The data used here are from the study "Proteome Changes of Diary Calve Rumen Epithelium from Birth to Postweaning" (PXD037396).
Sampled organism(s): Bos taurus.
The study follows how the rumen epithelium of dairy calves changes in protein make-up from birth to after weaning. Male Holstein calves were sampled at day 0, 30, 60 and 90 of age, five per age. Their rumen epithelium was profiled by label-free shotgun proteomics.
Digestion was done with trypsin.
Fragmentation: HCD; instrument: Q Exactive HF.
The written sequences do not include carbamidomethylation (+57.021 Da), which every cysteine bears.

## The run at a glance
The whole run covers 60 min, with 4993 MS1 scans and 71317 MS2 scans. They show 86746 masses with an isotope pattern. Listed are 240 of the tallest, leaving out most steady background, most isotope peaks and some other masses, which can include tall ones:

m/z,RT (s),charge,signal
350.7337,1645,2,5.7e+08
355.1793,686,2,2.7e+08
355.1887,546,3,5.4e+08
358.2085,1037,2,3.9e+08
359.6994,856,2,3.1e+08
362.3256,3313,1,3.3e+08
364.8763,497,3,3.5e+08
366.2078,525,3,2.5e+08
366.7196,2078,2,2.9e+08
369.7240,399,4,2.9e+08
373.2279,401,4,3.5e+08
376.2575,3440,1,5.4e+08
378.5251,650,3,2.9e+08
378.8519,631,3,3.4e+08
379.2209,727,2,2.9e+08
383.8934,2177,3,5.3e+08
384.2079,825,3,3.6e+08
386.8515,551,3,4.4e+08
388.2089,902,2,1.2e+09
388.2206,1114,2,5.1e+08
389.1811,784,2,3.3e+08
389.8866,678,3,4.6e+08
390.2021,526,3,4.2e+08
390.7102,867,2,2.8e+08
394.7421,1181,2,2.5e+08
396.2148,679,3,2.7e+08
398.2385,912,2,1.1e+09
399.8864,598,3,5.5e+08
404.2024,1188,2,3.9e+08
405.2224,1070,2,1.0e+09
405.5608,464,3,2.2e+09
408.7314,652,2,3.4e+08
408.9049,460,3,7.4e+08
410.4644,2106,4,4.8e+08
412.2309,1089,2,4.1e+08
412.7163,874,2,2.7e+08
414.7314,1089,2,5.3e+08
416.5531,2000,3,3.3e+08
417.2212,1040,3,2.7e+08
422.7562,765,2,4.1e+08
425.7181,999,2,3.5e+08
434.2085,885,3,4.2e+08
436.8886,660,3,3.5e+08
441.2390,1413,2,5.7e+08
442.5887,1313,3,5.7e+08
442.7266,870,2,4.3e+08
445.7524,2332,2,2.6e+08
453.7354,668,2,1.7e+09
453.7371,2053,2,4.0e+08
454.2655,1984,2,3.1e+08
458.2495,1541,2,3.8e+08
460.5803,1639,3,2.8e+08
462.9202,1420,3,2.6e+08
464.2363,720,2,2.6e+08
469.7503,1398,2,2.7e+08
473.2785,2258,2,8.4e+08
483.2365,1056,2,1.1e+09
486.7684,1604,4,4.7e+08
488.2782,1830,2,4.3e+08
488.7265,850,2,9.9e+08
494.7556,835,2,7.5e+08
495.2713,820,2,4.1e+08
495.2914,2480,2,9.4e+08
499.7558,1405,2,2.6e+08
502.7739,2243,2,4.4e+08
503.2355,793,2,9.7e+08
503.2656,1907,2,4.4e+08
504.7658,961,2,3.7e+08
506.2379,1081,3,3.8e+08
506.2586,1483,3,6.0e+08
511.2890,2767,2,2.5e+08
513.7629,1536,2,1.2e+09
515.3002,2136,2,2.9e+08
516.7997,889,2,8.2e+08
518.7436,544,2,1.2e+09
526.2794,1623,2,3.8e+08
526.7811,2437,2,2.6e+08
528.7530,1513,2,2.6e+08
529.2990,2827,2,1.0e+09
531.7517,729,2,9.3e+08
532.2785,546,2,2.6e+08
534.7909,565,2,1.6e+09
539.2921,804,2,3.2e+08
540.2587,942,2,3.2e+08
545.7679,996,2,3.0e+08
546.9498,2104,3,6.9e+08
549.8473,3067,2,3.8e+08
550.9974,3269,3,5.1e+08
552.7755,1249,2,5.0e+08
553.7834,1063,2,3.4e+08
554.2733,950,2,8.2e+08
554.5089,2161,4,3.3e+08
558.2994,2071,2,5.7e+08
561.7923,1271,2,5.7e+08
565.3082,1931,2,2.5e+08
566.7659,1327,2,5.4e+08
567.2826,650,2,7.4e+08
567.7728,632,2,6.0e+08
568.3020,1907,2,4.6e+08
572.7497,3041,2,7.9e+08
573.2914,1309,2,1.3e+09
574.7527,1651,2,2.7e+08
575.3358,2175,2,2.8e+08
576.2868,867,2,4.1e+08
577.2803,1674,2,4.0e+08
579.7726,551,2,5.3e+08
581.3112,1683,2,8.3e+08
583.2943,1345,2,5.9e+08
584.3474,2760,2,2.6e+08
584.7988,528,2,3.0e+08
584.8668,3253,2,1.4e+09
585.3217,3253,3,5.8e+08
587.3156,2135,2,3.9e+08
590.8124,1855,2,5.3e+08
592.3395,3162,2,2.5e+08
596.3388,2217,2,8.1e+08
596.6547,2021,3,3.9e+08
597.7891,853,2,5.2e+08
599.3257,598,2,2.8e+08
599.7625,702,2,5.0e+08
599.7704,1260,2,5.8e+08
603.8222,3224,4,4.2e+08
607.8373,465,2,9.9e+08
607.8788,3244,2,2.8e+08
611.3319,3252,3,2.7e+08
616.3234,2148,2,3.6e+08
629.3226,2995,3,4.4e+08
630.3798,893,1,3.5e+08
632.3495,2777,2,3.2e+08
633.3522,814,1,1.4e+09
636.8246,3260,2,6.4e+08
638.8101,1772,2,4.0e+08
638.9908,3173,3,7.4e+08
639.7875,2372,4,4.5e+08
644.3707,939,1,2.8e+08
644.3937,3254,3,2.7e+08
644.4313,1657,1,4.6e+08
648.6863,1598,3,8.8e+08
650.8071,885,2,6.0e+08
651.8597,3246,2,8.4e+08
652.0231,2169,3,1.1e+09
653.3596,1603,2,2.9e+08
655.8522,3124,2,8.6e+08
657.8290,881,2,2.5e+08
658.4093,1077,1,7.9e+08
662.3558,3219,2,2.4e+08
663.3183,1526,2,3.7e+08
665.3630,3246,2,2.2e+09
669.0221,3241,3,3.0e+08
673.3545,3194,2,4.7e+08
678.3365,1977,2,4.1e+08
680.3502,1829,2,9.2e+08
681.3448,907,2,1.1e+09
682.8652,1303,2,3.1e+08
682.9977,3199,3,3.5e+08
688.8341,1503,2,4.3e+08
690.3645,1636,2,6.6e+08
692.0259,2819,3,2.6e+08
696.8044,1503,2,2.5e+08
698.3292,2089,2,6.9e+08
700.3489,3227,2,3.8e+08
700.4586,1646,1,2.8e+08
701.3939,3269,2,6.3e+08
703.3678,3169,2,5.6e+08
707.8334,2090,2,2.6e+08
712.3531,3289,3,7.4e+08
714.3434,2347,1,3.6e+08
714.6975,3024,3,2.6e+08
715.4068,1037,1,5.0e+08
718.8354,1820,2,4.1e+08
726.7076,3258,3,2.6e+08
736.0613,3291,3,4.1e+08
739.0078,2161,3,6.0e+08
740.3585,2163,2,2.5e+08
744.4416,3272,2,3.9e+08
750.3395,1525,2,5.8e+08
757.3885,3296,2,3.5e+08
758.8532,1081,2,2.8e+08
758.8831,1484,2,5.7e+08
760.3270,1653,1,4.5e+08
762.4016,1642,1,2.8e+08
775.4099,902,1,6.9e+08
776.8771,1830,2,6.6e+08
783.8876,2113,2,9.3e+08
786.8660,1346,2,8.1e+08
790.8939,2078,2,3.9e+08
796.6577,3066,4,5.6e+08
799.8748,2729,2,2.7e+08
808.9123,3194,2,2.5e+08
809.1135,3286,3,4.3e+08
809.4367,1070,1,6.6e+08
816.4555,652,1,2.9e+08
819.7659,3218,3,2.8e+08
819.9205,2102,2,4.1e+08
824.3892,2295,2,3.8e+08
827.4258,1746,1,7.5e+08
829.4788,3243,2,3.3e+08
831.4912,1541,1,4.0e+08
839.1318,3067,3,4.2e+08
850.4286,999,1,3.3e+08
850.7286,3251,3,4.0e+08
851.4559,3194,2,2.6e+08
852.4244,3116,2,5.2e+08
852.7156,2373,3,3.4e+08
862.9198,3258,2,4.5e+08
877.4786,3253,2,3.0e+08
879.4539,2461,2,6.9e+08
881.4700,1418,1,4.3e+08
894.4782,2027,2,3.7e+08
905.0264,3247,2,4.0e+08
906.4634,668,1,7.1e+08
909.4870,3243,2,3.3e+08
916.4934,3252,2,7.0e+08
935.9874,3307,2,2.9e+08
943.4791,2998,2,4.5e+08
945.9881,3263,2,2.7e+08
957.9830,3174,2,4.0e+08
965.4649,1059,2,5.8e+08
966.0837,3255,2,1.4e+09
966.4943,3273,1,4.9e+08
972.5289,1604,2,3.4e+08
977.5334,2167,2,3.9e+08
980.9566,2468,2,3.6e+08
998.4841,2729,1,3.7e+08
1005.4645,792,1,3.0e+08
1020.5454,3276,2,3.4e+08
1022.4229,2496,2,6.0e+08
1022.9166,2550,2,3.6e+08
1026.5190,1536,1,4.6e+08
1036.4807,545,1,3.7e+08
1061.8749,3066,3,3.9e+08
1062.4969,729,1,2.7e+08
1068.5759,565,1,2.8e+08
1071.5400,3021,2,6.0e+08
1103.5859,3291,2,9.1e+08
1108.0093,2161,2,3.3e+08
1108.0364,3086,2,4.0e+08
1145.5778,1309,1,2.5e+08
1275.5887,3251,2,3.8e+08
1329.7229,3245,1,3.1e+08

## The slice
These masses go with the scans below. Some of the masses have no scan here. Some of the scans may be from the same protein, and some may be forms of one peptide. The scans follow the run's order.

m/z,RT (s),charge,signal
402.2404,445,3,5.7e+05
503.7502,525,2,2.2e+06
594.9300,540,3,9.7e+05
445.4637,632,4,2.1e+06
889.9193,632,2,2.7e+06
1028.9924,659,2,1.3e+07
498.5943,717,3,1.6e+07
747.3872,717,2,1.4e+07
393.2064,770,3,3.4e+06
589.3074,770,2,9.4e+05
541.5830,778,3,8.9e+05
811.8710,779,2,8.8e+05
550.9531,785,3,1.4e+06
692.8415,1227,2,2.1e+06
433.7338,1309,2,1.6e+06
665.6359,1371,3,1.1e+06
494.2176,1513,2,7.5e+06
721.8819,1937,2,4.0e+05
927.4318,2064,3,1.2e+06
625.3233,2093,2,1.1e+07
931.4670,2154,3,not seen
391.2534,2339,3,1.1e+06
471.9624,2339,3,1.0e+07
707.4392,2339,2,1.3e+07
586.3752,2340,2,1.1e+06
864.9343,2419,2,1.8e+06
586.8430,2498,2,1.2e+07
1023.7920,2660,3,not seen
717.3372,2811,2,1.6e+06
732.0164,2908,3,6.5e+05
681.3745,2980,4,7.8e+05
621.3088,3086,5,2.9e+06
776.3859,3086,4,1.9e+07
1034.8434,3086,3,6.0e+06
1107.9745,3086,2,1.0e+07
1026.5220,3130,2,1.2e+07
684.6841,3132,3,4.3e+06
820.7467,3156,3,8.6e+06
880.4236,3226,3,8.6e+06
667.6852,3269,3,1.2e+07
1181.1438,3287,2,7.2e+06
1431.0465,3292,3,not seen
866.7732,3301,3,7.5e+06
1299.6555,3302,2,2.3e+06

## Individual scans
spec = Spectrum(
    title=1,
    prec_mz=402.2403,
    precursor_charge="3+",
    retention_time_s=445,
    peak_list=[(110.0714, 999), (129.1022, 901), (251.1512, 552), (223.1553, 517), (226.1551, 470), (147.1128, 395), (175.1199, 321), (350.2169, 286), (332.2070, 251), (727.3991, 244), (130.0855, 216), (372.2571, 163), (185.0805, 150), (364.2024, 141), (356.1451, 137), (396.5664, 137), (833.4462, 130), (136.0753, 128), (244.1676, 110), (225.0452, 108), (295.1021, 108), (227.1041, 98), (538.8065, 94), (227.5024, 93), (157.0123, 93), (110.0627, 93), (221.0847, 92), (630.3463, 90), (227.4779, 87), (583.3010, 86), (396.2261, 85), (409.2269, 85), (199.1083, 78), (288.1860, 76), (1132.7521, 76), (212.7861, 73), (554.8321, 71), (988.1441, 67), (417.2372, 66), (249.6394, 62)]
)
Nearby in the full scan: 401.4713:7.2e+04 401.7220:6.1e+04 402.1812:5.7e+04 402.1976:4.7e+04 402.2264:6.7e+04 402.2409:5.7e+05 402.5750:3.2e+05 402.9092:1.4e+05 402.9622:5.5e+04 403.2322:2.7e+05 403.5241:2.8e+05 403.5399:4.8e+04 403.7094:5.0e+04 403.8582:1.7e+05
Explained peaks:
ion	m/z
y1	147.1128
y3	372.2571
y5	630.3463
y6	727.3991
y6(2+)	364.2024
b2	251.1512
b3	350.2169
b5(2+)	288.1860
b7	833.4462
b7(2+)	417.2372
y1-18	129.1022
y1-17	130.0855
b3-18	332.2070
a2	223.1553
p-17(3+)	396.5664
internal PE-28	199.1083
internal KP	226.1551
internal PE	227.1041
internal PEE	356.1451
Imm-H	110.0714
Best hit: HLVKPEEPKK (confidence 99%)

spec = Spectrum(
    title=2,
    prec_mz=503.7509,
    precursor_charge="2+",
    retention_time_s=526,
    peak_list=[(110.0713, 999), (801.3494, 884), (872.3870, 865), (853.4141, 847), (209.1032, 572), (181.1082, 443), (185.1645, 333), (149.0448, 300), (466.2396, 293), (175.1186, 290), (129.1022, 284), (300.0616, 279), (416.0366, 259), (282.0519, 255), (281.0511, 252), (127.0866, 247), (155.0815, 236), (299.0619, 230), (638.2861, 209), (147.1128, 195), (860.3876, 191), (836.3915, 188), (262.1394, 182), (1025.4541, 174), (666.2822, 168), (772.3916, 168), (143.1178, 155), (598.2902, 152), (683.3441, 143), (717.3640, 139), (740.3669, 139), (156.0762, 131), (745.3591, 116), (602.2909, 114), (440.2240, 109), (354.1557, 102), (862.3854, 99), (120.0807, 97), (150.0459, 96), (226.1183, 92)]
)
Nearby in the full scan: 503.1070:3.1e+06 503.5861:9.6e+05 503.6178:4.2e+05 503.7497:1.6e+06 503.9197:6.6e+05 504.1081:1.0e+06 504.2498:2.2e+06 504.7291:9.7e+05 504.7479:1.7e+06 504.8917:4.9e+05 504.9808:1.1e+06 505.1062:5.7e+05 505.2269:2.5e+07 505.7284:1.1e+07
Explained peaks:
ion	m/z
y1	147.1128
y2	262.1394
b4	440.2240
b6	598.2902
b7	745.3591
b8	860.3876
y1-18	129.1022
a7	717.3640
Imm-F	120.0807
Best hit: RPADTGFDK (confidence 90%)

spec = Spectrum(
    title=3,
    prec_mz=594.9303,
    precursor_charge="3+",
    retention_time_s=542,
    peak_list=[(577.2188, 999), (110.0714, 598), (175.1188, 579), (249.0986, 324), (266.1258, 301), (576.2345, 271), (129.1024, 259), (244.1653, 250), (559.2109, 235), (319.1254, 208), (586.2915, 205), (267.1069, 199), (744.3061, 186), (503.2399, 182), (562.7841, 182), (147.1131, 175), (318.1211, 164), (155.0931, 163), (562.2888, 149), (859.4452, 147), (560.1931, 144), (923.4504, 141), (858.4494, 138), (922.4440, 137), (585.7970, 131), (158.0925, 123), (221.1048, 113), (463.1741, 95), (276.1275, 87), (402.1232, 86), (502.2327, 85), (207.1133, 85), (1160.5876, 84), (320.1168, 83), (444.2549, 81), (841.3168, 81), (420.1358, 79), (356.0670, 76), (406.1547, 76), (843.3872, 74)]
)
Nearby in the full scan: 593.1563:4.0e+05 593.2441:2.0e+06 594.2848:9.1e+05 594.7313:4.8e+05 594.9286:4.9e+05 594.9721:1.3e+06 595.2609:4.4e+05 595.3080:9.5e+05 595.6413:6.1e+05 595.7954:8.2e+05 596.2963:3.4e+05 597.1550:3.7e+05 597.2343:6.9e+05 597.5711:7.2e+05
Explained peaks:
ion	m/z
y1	147.1131
y7	841.3168
b9	843.3872
y1-18	129.1024
Best hit: KGGGSNQDVVTCDSACK (confidence 60%); something else (confidence 40%)

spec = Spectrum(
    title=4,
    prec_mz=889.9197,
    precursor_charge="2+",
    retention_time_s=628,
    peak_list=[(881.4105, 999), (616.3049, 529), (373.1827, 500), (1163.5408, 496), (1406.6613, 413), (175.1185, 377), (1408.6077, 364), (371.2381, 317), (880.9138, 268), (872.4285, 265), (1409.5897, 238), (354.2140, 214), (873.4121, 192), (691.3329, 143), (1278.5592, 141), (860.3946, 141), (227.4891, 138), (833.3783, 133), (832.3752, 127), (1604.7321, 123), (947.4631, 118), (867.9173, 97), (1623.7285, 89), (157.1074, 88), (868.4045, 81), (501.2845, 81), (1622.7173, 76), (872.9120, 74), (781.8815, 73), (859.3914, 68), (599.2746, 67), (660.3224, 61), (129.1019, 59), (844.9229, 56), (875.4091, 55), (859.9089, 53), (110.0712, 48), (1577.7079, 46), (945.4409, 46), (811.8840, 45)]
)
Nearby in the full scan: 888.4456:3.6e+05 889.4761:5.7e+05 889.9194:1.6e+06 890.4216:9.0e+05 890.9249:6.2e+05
Explained peaks:
ion	m/z
y1	175.1185
y3	371.2381
y8	947.4631
y10	1163.5408
y11	1278.5592
y12	1406.6613
y14	1622.7173
y14(2+)	811.8840
b3	373.1827
b4	501.2845
b5	616.3049
b7	832.3752
b12	1408.6077
b14	1604.7321
y1-18	157.1074
y3-17	354.2140
b5-17	599.2746
p-18(2+)	880.9138
p-17(2+)	881.4105
b7 13C	833.3783
y14 13C	1623.7285
Best hit: RTDKDSEISCSEPVR (confidence 99%)

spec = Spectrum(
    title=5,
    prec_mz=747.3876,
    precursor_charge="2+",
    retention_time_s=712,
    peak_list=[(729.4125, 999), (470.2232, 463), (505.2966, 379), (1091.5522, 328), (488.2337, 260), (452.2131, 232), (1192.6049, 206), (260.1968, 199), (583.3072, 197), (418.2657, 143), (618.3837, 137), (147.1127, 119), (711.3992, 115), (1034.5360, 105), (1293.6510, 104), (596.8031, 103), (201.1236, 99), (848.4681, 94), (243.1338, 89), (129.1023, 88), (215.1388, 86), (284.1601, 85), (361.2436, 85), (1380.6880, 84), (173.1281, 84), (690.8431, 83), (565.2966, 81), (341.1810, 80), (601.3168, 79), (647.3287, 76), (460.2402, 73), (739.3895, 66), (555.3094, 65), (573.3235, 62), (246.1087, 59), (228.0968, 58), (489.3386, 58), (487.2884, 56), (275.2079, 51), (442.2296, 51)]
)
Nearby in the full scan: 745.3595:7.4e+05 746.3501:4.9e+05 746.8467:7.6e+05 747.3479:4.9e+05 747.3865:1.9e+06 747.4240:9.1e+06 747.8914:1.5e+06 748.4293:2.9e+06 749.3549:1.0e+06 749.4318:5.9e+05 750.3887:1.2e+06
Explained peaks:
ion	m/z
y1	147.1127
y2	275.2079
y4	489.3386
y5	618.3837
y7	848.4681
y9	1034.5360
y10	1091.5522
y11	1192.6049
y11(2+)	596.8031
y12	1293.6510
y12(2+)	647.3287
y13	1380.6880
y13(2+)	690.8431
b2	201.1236
b5	460.2402
y1-18	129.1023
y6-18	729.4125
b3-18	284.1601
b5-18	442.2296
a2	173.1281
internal TL	215.1388
Best hit: ISTTGGETEETLKK (confidence 99%)

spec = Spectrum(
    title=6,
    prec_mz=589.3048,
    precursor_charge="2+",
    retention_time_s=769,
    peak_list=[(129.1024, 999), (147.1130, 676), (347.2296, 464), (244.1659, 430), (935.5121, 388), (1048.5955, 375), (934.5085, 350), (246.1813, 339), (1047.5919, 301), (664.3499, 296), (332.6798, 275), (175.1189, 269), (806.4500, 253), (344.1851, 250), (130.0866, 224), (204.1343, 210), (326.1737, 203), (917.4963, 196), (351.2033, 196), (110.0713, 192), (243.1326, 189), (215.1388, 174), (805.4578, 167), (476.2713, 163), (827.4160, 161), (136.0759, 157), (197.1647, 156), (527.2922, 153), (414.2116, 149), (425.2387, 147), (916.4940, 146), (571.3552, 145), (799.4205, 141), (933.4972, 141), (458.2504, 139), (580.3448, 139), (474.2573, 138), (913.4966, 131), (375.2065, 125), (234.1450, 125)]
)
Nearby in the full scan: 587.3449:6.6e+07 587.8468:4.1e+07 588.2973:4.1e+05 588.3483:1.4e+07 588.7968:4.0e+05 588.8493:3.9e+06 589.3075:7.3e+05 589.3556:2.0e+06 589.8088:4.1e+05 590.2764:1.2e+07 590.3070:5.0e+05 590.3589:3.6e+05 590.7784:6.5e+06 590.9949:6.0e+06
Explained peaks:
ion	m/z
y1	147.1130
y2	204.1343
y3	351.2033
b4	527.2922
b5	664.3499
b5(2+)	332.6798
b6	827.4160
b6(2+)	414.2116
y1-18	129.1024
y1-17	130.0866
a6	799.4205
Imm-H	110.0713
Imm-Y	136.0759
Best hit: RIEQHYFGK (confidence 90%)

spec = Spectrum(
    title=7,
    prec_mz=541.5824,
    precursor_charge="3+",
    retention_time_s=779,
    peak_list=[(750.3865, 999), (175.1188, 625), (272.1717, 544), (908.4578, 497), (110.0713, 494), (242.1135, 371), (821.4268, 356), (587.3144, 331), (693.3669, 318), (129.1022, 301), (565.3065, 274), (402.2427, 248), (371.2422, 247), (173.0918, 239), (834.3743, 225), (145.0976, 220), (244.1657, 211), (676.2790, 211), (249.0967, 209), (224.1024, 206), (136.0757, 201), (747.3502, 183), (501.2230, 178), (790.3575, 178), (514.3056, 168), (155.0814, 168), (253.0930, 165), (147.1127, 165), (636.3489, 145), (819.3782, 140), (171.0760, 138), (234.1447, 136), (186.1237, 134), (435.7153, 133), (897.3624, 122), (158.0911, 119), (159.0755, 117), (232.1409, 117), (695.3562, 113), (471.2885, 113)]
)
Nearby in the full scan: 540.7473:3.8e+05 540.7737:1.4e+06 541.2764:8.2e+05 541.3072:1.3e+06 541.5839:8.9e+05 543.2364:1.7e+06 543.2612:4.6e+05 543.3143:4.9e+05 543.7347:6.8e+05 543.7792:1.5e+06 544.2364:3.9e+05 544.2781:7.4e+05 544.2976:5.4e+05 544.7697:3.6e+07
Compared with scan 4, this peptide measures about 156.10 Da lighter. The peaks in common include that scan's y1 and y3. Moved by the same mass: scan 4's b7 to 676.2790 (b6 here).
Explained peaks:
ion	m/z
y1	175.1188
y3	371.2422
y3(2+)	186.1237
y5	587.3144
y6	747.3502
y7	834.3743
b3(2+)	173.0918
b6	676.2790
y1-17	158.0911
Best hit: TDKDSEISCSEPVR (confidence 99%)

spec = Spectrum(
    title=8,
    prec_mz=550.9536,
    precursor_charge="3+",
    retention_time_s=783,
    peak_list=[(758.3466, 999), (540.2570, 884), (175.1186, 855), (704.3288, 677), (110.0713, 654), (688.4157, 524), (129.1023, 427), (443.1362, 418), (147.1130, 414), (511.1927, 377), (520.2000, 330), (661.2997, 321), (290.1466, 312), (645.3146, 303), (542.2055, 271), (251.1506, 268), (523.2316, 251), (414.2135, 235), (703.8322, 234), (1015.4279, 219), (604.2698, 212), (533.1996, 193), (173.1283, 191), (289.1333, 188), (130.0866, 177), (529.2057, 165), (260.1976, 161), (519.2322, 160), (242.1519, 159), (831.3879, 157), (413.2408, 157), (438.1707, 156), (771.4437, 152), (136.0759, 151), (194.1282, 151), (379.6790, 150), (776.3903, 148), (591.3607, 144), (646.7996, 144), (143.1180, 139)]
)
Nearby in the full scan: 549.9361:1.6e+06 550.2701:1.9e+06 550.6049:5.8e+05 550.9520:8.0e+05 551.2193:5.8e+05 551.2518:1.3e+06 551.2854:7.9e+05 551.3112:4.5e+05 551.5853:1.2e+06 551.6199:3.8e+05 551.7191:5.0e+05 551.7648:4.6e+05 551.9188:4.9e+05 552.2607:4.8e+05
Explained peaks:
ion	m/z
y1	147.1130
y2	260.1976
y7(2+)	413.2408
y14(2+)	776.3903
b12(2+)	646.7996
y1-18	129.1023
y1-17	130.0866
b10-17(2+)	519.2322
Imm-H	110.0713
Best hit: VDGHSSKDDIHTVLK (confidence 90%)

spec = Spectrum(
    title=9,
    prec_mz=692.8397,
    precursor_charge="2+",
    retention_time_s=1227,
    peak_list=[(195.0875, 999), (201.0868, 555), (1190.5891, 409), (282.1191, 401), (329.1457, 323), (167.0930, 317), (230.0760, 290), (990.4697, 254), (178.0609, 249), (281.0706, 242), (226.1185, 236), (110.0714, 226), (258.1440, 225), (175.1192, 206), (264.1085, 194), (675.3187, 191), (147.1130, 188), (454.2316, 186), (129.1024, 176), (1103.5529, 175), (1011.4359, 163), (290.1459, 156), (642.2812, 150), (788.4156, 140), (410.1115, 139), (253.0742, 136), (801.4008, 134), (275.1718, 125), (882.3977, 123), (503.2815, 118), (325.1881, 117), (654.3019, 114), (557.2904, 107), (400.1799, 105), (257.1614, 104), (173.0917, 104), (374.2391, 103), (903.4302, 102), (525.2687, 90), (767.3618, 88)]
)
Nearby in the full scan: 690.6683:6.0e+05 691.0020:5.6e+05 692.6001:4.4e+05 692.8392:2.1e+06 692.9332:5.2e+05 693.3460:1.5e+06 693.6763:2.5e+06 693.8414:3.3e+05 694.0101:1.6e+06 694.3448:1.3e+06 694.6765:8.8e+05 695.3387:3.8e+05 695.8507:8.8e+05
Explained peaks:
ion	m/z
y1	147.1130
y2	275.1718
y3	374.2391
y4	503.2815
y7	788.4156
y8	903.4302
y9	990.4697
y10	1103.5529
y11	1190.5891
b2	195.0875
b3	282.1191
b8	767.3618
b9	882.3977
b10	1011.4359
y1-18	129.1024
y2-18	257.1614
y2-17	258.1440
b3-18	264.1085
a2	167.0930
Imm-H	110.0714
Best hit: GHSLSDGLDEVQK (confidence 99%)

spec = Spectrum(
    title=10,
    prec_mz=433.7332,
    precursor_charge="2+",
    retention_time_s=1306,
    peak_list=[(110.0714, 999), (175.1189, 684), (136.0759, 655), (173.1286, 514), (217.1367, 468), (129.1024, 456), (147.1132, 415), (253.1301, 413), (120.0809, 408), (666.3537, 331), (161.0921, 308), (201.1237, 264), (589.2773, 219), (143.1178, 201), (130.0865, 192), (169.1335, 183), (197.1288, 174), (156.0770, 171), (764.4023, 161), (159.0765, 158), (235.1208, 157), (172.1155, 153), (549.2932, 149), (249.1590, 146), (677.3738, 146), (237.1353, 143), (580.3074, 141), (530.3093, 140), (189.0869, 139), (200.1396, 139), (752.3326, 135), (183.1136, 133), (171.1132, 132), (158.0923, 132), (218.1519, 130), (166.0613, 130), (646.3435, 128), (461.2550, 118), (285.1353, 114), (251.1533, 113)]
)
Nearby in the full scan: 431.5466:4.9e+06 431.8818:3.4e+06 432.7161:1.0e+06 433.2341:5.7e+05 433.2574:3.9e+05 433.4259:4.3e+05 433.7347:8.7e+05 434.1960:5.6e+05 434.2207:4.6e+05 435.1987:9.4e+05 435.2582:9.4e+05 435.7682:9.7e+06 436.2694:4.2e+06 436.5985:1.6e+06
Explained peaks:
ion	m/z
y1	147.1132
y4	530.3093
y5	677.3738
y6	764.4023
b2	189.0869
y1-18	129.1024
y1-17	130.0865
a2	161.0921
Imm-H	110.0714
Imm-F	120.0809
Best hit: TSFFHVK at M+1 (confidence 40%); MLQVAAPH (confidence 20%); something else (confidence 40%)

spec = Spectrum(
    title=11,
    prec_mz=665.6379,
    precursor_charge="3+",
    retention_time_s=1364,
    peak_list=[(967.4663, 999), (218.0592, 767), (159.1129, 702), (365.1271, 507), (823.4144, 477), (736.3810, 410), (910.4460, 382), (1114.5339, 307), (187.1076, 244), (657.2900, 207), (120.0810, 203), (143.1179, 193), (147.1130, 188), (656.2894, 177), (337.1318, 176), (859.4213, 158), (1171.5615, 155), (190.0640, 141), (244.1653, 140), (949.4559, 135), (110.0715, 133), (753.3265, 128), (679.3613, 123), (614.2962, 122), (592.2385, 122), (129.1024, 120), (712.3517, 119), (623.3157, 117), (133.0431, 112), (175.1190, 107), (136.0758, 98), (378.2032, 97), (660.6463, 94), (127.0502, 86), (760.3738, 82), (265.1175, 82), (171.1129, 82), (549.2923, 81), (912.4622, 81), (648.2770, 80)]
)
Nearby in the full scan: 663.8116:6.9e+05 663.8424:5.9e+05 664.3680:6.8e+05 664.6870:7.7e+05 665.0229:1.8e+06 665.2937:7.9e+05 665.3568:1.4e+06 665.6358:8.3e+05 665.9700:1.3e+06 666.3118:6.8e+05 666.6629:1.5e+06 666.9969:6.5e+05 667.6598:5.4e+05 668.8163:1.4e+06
Explained peaks:
ion	m/z
y1	147.1130
y5	549.2923
y6	712.3517
y7	859.4213
b2	187.1076
y1-18	129.1024
a2	159.1129
Imm-H	110.0715
Imm-F	120.0810
Imm-Y	136.0758
Best hit: SVADGYSENNVFYGHHAK (confidence 90%)

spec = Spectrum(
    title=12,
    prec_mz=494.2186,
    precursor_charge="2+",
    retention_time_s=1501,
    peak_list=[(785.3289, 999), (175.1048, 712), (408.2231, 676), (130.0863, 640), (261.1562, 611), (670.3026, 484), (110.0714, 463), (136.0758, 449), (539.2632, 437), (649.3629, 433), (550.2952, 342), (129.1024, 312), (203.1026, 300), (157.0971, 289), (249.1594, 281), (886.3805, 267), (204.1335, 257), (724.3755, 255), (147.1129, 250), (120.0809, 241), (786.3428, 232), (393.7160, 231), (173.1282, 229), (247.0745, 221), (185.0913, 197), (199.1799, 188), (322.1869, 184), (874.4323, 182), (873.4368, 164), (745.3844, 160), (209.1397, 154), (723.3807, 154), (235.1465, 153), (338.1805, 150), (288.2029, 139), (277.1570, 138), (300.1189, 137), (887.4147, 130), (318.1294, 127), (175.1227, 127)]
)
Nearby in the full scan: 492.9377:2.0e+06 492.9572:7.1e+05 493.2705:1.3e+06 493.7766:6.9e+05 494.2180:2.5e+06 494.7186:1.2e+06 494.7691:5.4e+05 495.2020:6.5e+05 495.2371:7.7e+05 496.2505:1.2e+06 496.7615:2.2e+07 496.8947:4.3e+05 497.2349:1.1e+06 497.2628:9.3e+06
Explained peaks:
ion	m/z
y1	147.1129
y2	204.1335
y3	261.1562
y4	408.2231
y5	539.2632
y6	670.3026
y7	785.3289
y8	886.3805
b2	203.1026
b3	318.1294
y1-18	129.1024
y1-17	130.0863
b2-18	185.0913
b3-18	300.1189
a2	175.1048
internal DM	247.0745
Imm-F	120.0809
Best hit: TTDMMFGGK (confidence 99%)

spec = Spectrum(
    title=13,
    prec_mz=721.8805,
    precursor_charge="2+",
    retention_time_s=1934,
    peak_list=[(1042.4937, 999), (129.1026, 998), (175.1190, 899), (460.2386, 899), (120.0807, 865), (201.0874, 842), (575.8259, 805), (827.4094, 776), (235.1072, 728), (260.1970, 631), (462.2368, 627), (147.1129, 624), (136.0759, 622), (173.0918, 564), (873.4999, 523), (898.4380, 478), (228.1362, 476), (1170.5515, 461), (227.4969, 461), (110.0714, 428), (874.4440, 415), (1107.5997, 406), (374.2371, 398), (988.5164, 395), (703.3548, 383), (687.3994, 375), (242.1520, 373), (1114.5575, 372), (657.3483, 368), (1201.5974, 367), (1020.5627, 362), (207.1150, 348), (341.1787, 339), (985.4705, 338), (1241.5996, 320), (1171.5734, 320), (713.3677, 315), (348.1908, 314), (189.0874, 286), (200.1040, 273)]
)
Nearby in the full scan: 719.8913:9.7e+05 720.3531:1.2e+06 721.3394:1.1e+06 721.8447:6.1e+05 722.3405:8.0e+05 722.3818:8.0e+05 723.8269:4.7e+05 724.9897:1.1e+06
Explained peaks:
ion	m/z
y1	147.1129
y4	460.2386
y6	687.3994
y8	873.4999
y9	1020.5627
y10	1107.5997
b2	189.0874
y1-18	129.1026
p-17(2+)	713.3677
Imm-F	120.0807
Best hit: STFSFSVVKPSEK (confidence 99%)

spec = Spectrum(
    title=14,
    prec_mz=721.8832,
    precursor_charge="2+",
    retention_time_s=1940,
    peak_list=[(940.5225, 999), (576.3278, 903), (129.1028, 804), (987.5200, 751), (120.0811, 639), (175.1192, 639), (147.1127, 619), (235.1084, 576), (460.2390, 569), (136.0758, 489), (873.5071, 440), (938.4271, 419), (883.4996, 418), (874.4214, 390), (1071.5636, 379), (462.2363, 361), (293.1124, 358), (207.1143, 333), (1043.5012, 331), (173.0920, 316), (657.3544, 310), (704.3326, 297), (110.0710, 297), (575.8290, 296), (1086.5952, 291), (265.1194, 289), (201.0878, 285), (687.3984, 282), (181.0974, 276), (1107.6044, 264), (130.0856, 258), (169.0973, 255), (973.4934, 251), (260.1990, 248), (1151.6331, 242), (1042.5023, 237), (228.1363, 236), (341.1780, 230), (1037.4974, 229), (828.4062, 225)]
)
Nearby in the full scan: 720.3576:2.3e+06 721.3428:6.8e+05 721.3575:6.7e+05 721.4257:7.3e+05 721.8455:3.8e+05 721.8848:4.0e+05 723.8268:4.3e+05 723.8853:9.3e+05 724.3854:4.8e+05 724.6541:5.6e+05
Same precursor as scan 13 and at about the same time. Recurring here: scan 13's y1, y4, y6, y8 and y10.
Explained peaks:
ion	m/z
y1	147.1127
y4	460.2390
y6	687.3984
y8	873.5071
y10	1107.6044
y1-18	129.1028
y1-17	130.0856
Imm-F	120.0811
Best hit: STFSFSVVKPSEK (confidence 90%)

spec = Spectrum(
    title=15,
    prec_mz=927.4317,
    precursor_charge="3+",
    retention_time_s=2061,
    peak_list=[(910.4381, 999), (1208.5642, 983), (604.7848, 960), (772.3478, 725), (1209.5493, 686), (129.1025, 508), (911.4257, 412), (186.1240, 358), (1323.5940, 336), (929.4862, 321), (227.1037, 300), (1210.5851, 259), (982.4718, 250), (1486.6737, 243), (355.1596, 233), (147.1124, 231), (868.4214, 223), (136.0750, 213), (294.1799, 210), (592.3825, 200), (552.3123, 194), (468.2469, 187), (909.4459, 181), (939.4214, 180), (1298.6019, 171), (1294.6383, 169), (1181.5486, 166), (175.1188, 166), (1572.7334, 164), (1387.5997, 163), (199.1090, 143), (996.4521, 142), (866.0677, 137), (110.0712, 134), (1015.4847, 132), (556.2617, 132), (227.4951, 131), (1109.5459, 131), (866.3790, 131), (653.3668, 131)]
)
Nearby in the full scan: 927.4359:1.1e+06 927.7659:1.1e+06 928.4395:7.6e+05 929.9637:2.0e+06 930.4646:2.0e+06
Explained peaks:
ion	m/z
y1	147.1124
y2	294.1799
y5	592.3825
y8	982.4718
y9(2+)	556.2617
y10	1208.5642
y10(2+)	604.7848
y11	1323.5940
y12	1486.6737
b2	186.1240
b7	653.3668
b12	1181.5486
b13	1294.6383
b15	1572.7334
y1-18	129.1025
internal PE-28	199.1090
internal PE	227.1037
internal PEGA	355.1596
internal PEGAI	468.2469
Imm-Y	136.0750
Best hit: GKPEGAIQNNDGLYDPECDDKGLFK (confidence 90%)

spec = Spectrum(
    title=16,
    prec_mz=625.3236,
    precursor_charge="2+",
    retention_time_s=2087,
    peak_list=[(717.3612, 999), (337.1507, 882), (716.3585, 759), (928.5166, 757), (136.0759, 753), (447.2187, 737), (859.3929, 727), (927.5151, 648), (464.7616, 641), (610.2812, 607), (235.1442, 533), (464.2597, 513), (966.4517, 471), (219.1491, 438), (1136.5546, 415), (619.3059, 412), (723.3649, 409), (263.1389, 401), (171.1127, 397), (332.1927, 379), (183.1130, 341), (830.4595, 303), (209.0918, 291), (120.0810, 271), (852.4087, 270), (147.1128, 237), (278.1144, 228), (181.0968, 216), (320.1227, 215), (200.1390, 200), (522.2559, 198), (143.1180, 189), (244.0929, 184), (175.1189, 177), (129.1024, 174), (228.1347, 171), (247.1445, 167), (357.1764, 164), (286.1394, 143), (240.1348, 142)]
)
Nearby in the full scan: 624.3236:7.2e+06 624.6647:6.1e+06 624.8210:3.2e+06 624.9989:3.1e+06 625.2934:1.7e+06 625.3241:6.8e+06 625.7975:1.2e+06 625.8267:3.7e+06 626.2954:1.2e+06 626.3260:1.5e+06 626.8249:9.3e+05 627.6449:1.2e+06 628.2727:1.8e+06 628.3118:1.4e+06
Explained peaks:
ion	m/z
y1	147.1128
y3	332.1927
y4	447.2187
y5	610.2812
y6	723.3649
y7	852.4087
y8	966.4517
y10	1136.5546
b2	171.1127
y1-18	129.1024
a2	143.1180
internal LNE	357.1764
Imm-Y	136.0759
Best hit: IGLNELYN(deam)GQK (confidence 99%)

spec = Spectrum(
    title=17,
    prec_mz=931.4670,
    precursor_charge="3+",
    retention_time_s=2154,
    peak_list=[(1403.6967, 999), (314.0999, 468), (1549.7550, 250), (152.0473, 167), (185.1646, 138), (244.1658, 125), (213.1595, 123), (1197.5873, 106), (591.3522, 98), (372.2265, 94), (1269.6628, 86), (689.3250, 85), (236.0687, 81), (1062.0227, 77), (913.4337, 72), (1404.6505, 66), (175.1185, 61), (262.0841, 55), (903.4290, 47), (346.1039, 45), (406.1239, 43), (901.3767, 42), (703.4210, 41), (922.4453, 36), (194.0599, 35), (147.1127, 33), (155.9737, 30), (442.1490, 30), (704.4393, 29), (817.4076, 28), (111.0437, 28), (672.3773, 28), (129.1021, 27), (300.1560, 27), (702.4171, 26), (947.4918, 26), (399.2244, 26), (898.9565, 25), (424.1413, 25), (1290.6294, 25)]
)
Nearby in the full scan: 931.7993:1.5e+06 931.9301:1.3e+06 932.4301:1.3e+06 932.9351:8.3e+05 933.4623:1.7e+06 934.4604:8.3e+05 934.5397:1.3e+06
Explained peaks:
ion	m/z
y1	147.1127
y2	244.1658
y7	817.4076
y11	1269.6628
y19(2+)	1062.0227
y22(2+)	1197.5873
y24(2+)	1290.6294
b2	213.1595
b4	399.2244
y1-18	129.1021
a2	185.1646
internal LAD	300.1560
Best hit: VLADPSSPQQEGEGKPLELTEDVEPK (confidence 90%)

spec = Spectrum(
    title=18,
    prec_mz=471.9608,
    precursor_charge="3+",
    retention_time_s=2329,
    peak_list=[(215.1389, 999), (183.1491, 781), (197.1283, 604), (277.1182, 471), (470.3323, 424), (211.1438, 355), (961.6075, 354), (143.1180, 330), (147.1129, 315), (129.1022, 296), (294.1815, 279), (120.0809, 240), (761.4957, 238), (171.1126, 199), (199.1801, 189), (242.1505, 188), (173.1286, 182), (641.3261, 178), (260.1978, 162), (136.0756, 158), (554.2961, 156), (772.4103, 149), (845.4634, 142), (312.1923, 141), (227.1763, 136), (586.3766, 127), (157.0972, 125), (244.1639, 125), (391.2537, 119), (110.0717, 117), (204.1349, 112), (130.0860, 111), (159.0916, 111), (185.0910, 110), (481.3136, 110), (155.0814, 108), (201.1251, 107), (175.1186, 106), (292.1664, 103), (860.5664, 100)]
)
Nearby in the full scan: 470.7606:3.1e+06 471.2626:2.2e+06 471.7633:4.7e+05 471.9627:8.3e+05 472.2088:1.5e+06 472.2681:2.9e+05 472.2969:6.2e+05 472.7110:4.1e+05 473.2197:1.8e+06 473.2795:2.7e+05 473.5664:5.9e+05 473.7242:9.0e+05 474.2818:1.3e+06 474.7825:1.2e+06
Explained peaks:
ion	m/z
y1	147.1129
y2	260.1978
y4	470.3323
y6	761.4957
y7	860.5664
y8	961.6075
y8(2+)	481.3136
y10(2+)	586.3766
y10(3+)	391.2537
y1-18	129.1022
y1-17	130.0860
a2	215.1389
a3	312.1923
Imm-Y	136.0756
Best hit: EIPITVYKPIIK (confidence 99%)

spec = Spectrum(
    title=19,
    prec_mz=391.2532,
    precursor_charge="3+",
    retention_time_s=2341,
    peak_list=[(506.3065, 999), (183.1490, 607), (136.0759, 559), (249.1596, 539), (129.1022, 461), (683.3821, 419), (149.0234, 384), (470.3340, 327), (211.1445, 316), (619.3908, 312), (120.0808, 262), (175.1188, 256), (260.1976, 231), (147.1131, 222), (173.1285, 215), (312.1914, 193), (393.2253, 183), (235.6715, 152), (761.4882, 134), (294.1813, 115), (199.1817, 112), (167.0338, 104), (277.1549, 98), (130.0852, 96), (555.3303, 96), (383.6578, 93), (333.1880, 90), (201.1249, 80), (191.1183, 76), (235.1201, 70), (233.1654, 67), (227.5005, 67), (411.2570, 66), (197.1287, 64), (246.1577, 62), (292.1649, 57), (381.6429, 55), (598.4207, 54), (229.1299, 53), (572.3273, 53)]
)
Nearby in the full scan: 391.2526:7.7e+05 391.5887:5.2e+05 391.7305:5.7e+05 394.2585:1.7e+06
Relative to scan 18, the neutral mass is about 242.12 Da lighter. The two peak together, so the shorter may have broken off the longer in the ion source. Recurring here: that scan's y1, y2, y4 and y6.
Explained peaks:
ion	m/z
y1	147.1131
y2	260.1976
y4	470.3340
y4(2+)	235.6715
y5	598.4207
y6	761.4882
b2	211.1445
b3	312.1914
b4	411.2570
y1-18	129.1022
y1-17	130.0852
b3-18	294.1813
a2	183.1490
Imm-Y	136.0759
Best hit: PITVYKPIIK (confidence 99%)

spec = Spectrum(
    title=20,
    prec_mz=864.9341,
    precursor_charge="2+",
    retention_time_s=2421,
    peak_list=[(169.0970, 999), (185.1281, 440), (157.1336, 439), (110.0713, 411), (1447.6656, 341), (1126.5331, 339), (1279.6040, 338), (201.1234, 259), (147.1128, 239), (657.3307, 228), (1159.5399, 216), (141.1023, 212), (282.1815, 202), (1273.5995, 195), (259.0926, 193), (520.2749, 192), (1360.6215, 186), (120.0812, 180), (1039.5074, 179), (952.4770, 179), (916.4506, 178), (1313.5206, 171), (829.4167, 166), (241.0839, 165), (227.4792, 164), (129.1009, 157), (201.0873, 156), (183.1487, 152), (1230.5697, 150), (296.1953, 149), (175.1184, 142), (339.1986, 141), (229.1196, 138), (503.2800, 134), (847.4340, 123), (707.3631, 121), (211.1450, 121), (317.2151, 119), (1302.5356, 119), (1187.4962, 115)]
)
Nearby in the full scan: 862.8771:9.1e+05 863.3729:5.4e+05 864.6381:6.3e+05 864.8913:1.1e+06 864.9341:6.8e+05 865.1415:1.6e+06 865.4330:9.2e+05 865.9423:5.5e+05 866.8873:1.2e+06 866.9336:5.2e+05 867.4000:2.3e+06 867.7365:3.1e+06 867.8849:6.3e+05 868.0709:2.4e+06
Explained peaks:
ion	m/z
y1	147.1128
y3	317.2151
y5	503.2800
y7	707.3631
y10	952.4770
y11	1039.5074
y12	1126.5331
y13	1273.5995
y14	1360.6215
y15	1447.6656
b2	169.0970
b3	282.1815
y1-18	129.1009
y9-18	847.4340
a2	141.1023
internal AI-28	157.1336
internal AI	185.1281
internal IS	201.1234
Imm-F	120.0812
Best hit: PAISSFSSSGTGFGEGLK (confidence 90%)

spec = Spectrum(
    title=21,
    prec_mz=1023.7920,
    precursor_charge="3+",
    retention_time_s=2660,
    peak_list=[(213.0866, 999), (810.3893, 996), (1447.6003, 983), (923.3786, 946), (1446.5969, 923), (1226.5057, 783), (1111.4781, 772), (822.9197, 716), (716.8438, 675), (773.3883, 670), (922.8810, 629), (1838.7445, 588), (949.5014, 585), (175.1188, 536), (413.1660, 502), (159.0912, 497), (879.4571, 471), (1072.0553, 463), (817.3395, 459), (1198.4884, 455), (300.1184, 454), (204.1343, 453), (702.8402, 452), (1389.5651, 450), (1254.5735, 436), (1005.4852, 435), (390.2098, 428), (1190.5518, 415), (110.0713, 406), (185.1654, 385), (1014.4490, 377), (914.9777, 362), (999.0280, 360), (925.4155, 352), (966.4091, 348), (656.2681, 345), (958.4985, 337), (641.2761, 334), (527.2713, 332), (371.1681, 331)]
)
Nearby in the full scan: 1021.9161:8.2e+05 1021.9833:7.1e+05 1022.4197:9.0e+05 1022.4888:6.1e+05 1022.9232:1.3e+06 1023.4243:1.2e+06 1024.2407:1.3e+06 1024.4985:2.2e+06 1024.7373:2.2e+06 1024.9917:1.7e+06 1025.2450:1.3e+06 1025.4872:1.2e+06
Explained peaks: none made
Best hit: unknown

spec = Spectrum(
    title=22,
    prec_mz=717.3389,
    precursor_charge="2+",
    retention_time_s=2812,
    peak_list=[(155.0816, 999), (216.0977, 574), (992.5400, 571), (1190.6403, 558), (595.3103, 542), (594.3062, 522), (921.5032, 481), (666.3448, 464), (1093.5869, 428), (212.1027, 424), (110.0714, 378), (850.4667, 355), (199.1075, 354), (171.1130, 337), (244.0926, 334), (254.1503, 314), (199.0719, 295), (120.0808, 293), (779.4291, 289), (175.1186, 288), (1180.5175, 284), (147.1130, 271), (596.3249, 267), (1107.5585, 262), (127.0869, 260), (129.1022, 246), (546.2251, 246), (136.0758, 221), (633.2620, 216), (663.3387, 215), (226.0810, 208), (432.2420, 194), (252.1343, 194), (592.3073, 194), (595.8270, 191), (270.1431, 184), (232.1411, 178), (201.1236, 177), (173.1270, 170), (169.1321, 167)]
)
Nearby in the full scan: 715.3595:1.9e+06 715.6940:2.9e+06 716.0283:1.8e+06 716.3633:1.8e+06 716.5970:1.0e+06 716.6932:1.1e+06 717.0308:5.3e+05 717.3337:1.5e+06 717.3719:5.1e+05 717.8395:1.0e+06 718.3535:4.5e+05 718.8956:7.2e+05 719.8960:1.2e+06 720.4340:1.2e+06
Explained peaks:
ion	m/z
y5	546.2251
y6	633.2620
y11	1180.5175
b2	155.0816
b3	254.1503
a2	127.0869
internal DGA	244.0926
Imm-H	110.0714
Imm-F	120.0808
Best hit: GPVTDLAFSHDGAF (confidence 55%); something else (confidence 45%)

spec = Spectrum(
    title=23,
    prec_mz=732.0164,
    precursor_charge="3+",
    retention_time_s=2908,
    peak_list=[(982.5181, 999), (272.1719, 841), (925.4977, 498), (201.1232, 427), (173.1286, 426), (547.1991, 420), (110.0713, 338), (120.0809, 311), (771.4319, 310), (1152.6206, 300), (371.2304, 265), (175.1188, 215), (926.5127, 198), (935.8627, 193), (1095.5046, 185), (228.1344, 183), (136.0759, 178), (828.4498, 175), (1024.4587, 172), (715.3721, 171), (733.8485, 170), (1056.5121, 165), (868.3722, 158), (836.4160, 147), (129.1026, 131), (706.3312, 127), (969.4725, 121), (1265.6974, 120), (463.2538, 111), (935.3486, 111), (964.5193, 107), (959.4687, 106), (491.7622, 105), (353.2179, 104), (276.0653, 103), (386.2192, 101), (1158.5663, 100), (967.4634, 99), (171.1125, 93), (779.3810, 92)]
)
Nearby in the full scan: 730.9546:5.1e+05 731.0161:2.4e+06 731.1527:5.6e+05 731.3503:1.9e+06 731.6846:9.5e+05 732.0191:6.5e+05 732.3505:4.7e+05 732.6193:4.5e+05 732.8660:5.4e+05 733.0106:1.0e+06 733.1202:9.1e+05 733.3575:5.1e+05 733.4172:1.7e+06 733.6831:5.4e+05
Explained peaks: none made
Best hit: none found

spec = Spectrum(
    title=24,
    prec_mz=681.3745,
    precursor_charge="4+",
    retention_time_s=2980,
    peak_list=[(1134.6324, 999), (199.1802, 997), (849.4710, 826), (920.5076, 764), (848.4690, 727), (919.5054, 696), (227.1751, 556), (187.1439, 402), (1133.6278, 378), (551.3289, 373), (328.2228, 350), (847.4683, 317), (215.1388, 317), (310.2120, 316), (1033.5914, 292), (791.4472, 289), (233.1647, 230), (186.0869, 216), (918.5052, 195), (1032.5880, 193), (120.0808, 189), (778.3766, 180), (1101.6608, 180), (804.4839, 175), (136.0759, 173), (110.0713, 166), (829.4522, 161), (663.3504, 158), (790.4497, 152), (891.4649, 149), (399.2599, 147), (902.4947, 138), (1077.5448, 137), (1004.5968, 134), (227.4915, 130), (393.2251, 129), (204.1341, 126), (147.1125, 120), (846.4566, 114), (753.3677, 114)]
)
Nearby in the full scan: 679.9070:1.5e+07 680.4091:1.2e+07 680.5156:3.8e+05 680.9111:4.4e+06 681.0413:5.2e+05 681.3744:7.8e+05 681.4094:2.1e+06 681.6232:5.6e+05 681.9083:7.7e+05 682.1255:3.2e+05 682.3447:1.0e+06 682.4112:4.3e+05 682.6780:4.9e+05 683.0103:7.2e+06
Explained peaks:
ion	m/z
y1	147.1125
y2	204.1341
y8	902.4947
y17(2+)	891.4649
b4	393.2251
y13-18(2+)	663.3504
Imm-H	110.0713
Best hit: AAIHPPALAVLSHTPDGATQTIAWVGK (confidence 60%); something else (confidence 40%)
Probable second peptide in the scan: IITLAGPTNAIFK [z=2] - b2 227.1751, b3 328.2228, y7 790.4497, y8 847.4683, y9 918.5052

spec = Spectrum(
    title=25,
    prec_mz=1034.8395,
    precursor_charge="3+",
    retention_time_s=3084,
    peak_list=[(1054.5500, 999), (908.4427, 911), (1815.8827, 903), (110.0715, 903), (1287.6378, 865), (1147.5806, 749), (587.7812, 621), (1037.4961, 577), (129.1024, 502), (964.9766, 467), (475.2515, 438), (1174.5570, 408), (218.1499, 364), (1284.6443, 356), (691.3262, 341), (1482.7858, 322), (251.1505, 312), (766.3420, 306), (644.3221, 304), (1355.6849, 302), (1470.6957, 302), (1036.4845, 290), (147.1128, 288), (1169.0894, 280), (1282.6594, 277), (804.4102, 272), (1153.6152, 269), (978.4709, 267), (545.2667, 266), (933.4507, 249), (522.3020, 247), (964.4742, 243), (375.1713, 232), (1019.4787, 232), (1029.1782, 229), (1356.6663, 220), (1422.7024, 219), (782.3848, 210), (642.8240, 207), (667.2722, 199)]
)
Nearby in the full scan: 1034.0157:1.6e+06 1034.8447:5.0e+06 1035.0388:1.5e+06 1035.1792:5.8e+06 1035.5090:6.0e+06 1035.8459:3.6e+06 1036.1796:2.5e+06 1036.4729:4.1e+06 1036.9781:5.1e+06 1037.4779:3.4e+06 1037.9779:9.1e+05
Explained peaks:
ion	m/z
y1	147.1128
y2	218.1499
y4	475.2515
y6	691.3262
y7	804.4102
y8	933.4507
y10	1147.5806
y11	1284.6443
y11(2+)	642.8240
y12	1355.6849
y13	1470.6957
y16	1815.8827
y16(2+)	908.4427
y17(2+)	964.9766
y21(2+)	1169.0894
b3	375.1713
b5	667.2722
b6	766.3420
b9	1037.4961
b10	1174.5570
b10(2+)	587.7812
b11	1287.6378
b11(2+)	644.3221
b17(2+)	978.4709
y1-18	129.1024
b9-18	1019.4787
internal LH	251.1505
Imm-H	110.0715
Best hit: KMDEYVASLHLPTFDAHLTELTDEQAK (confidence 99%)
Probable second peptide in the scan: VASESISLEVPVDVVPDSAR [z=2] - y5 545.2667, y10 1054.5500, y11 1153.6152, y12 1282.6594, y14 1482.7858

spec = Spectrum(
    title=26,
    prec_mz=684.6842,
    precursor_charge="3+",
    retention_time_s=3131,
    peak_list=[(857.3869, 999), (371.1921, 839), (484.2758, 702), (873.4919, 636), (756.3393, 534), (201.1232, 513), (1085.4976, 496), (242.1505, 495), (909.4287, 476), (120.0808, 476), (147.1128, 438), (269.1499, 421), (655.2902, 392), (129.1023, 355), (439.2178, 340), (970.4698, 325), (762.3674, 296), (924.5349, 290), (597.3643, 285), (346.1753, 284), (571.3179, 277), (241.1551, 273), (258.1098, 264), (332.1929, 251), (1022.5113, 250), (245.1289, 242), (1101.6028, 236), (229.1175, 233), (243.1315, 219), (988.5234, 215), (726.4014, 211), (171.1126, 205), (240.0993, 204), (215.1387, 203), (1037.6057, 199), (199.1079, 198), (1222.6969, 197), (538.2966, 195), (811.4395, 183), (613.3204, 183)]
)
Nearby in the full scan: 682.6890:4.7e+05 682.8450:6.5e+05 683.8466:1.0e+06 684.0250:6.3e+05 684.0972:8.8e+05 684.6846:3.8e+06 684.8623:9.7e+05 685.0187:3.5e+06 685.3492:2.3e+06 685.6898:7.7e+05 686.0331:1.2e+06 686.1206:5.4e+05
Explained peaks:
ion	m/z
y1	147.1128
y3	439.2178
y5	655.2902
y6	756.3393
y7	857.3869
y8	970.4698
y9	1085.4976
b2	242.1505
b3	371.1921
b4	484.2758
b5	597.3643
b6	726.4014
y1-18	129.1023
internal LD-28	201.1232
internal IT	215.1387
internal LD	229.1175
internal QE-18	240.0993
internal EI	243.1315
internal QE	258.1098
Best hit: IQEIIEQLDITTSEYEK (confidence 99%)

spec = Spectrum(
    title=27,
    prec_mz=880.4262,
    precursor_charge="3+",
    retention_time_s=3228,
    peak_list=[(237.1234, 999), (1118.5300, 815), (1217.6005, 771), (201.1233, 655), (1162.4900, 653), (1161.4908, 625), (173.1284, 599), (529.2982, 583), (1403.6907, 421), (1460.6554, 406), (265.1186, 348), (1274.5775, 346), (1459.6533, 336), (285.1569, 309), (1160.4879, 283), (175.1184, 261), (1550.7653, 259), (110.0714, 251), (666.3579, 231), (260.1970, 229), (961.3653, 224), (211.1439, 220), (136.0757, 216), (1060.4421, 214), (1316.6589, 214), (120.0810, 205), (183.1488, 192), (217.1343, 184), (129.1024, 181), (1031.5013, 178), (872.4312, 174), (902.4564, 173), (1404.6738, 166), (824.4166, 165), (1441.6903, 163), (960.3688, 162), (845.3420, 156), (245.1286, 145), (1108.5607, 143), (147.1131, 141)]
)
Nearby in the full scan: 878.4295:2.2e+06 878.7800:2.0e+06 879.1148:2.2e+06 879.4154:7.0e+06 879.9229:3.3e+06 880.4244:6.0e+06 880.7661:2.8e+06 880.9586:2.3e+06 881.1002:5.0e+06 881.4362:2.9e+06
Explained peaks:
ion	m/z
y1	147.1131
y2	260.1970
y5	529.2982
y6	666.3579
y10	1108.5607
y13	1441.6903
b2	265.1186
y1-18	129.1024
a2	237.1234
Imm-H	110.0714
Imm-F	120.0810
Imm-Y	136.0757
Best hit: TYTAYLDLEKDFADEVVHPGDLK (confidence 90%)

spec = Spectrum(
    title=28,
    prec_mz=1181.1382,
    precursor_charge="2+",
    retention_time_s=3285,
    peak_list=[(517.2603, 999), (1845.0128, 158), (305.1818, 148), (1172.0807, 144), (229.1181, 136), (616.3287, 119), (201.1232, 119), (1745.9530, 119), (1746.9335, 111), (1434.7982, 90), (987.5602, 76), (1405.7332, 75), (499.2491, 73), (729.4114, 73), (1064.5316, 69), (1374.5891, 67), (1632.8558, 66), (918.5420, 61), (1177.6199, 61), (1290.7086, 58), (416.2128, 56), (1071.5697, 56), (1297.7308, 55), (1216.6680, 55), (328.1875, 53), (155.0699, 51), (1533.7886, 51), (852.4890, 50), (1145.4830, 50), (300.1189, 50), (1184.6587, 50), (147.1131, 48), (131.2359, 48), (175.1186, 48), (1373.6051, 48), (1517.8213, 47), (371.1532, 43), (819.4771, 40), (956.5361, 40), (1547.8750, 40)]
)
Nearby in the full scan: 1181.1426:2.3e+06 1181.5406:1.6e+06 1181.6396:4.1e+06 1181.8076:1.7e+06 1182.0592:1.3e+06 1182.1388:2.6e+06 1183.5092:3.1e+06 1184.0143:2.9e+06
Explained peaks:
ion	m/z
y1	147.1131
y3	305.1818
y5	517.2603
y6	616.3287
y7	729.4114
y9	956.5361
y10	1071.5697
y11	1184.6587
y12	1297.7308
y13	1434.7982
y14	1547.8750
y16(2+)	852.4890
b2	229.1181
b3	328.1875
b10	1064.5316
b11	1177.6199
b12	1290.7086
b13	1405.7332
b14	1533.7886
b15	1632.8558
b16	1745.9530
b17	1845.0128
y5-18	499.2491
a2	201.1232
internal PDS	300.1189
internal PDSA	371.1532
Best hit: DIVTNN(deam)GVIHLIDQVLVPDSAK (confidence 85%); DIVTN(deam)NGVIHLIDQVLVPDSAK (confidence 10%)

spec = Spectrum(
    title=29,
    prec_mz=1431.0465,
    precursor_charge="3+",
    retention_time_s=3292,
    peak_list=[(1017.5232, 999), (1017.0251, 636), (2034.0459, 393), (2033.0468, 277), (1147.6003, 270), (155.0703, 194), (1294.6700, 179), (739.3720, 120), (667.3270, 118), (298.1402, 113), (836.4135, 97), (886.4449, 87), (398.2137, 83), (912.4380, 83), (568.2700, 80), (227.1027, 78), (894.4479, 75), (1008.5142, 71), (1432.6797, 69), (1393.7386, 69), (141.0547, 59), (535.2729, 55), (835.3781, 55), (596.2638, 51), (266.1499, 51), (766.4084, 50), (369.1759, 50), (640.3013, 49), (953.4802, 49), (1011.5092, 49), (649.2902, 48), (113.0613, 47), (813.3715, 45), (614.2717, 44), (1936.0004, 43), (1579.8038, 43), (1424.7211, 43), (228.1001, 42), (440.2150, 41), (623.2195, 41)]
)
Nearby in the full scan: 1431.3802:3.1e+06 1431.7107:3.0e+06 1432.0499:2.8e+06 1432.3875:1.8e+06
Explained peaks:
ion	m/z
y3	398.2137
y4	535.2729
y7	836.4135
y10	1147.6003
y11	1294.6700
y12	1393.7386
y13	1579.8038
y17	1936.0004
y18	2033.0468
y18(2+)	1017.0251
b7	614.2717
b9	813.3715
b10	912.4380
b11	1011.5092
b14	1424.7211
y5-17	649.2902
y18-17(2+)	1008.5142
b3-18	228.1001
b7-18	596.2638
internal PE	227.1027
internal PPA	266.1499
internal PEA	298.1402
internal PEAA	369.1759
internal PEAAA	440.2150
internal PEAAAQ	568.2700
y18(2+) 13C	1017.5232
y18 13C	2034.0459
Best hit: GSTPEAAAQVVQWVSFADSDIVPPASTWVFPTLGIMHHNK (confidence 90%)

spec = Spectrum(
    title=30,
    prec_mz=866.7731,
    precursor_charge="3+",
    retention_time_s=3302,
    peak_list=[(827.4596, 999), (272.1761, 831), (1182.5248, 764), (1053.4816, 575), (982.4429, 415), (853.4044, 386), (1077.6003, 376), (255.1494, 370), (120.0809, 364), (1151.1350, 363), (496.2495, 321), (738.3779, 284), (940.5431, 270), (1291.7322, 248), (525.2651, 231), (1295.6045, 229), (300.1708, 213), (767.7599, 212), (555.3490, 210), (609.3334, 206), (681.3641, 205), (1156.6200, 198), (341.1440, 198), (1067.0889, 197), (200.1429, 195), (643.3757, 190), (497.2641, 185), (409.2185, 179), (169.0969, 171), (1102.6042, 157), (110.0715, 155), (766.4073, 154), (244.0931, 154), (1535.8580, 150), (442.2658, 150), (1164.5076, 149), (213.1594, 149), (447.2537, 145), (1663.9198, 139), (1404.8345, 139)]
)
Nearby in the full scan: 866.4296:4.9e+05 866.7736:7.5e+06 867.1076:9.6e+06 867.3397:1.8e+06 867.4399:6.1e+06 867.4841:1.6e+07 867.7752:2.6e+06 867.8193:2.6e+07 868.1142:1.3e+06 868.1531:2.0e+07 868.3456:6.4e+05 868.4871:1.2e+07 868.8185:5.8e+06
Explained peaks:
ion	m/z
y3	409.2185
y4	496.2495
y5	609.3334
y6	738.3779
y7	853.4044
y8	982.4429
y9	1053.4816
y10	1182.5248
y11	1295.6045
b2	213.1594
b4	442.2658
b5	555.3490
b11	1156.6200
y10-18	1164.5076
internal QD	244.0931
Imm-F	120.0809
Best hit: VLTQIGTSIQDFIEAEDELSSFR (confidence 99%)
Probable second peptide in the scan: WLPAGDALLQMITIHLPSPVTAQK [z=3] - b2 300.1708, y4 447.2537, y6 643.3757, y8 827.4596, y9 940.5431, y10 1077.6003, y12 1291.7322, y14 1535.8580, y15 1663.9198

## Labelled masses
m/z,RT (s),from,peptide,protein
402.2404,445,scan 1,HLVKPEEPKK,MRPL48
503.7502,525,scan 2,RPADTGFDK,Trans-golgi network protein 2 (F6RJ01)
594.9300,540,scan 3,KGGGSNQDVVTCDSACK (uncertain),"TMEM214, if the peptide is right"
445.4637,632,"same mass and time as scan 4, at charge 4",RTDKDSEISCSEPVR,EPCAM
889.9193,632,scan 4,RTDKDSEISCSEPVR,EPCAM
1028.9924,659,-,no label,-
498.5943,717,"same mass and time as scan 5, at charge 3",ISTTGGETEETLKK,POSTN
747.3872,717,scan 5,ISTTGGETEETLKK,POSTN
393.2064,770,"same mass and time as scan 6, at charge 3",RIEQHYFGK,MTX2
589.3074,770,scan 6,RIEQHYFGK,MTX2
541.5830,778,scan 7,TDKDSEISCSEPVR,EPCAM
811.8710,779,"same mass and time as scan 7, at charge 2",TDKDSEISCSEPVR,EPCAM
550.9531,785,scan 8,VDGHSSKDDIHTVLK,EEF1E1
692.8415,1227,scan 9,GHSLSDGLDEVQK,MTX2
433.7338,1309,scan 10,TSFFHVK at M+1 (only a guess),"AP2M1, if the peptide is right"
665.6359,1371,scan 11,SVADGYSENNVFYGHHAK,WDR1
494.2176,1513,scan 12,TTDMMFGGK,AHCYL2
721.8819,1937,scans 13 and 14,STFSFSVVKPSEK,NUP153
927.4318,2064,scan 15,GKPEGAIQNNDGLYDPECDDKGLFK,EPCAM
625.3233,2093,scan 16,IGLNELYN(deam)GQK,POSTN
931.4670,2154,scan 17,VLADPSSPQQEGEGKPLELTEDVEPK,Trans-golgi network protein 2 (F6RJ01)
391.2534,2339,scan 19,PITVYKPIIK,a variant or close relative of POSTN
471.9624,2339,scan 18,EIPITVYKPIIK,a variant or close relative of POSTN
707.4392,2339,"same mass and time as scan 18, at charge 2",EIPITVYKPIIK,a variant or close relative of POSTN
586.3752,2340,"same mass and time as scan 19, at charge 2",PITVYKPIIK,a variant or close relative of POSTN
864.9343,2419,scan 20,PAISSFSSSGTGFGEGLK,NUP153
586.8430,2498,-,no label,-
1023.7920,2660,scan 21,no label,-
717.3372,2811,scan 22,GPVTDLAFSHDGAF (uncertain),"WDR1, if the peptide is right"
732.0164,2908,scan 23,no label,-
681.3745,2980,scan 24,AAIHPPALAVLSHTPDGATQTIAWVGK (uncertain),"NPEPL1, if the peptide is right"
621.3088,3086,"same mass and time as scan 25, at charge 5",KMDEYVASLHLPTFDAHLTELTDEQAK,AHCYL2
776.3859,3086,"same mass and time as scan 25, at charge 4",KMDEYVASLHLPTFDAHLTELTDEQAK,AHCYL2
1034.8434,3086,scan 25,KMDEYVASLHLPTFDAHLTELTDEQAK,AHCYL2
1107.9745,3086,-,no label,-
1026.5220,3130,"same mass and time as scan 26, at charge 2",IQEIIEQLDITTSEYEK,HSPD1
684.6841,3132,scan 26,IQEIIEQLDITTSEYEK,HSPD1
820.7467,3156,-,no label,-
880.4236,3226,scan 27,TYTAYLDLEKDFADEVVHPGDLK,YARS1
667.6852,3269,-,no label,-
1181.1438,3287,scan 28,DIVTNN(deam)GVIHLIDQVLVPDSAK (site uncertain),POSTN
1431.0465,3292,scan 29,GSTPEAAAQVVQWVSFADSDIVPPASTWVFPTLGIMHHNK,EEF1G
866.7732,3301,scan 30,VLTQIGTSIQDFIEAEDELSSFR,POSTN
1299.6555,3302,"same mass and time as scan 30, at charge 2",VLTQIGTSIQDFIEAEDELSSFR,POSTN

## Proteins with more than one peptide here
- Scans 2 and 17: 2 peptides of Trans-golgi network protein 2 (F6RJ01). These scans cover residues 103-111 and 197-222 of its 345 residues.
- Scans 4, 7 and 15: 3 peptides of Epithelial cell adhesion molecule (EPCAM, Q3T0L5). These scans cover residues 82-106 and 126-140 of its 314 residues.
- Scans 5, 16, 18, 19, 28 and 30: 6 peptides of Periostin (POSTN, D1Z308) or of its close relatives.
- Scans 6 and 9: 2 peptides of Metaxin-2 (MTX2, F6RBN9). These scans cover residues 97-109 and 249-257 of its 265 residues.
- Scans 12 and 25: 2 peptides of Adenosylhomocysteinase 3 (AHCYL2, A6QLP2). These scans cover residues 385-393 and 568-594 of its 611 residues.
- Scans 13, 14 and 20: 2 peptides of Nuclear pore complex protein Nup153 (NUP153, A0A3Q1MAS6). These scans cover residues 641-658 and 1153-1165 of its 1480 residues.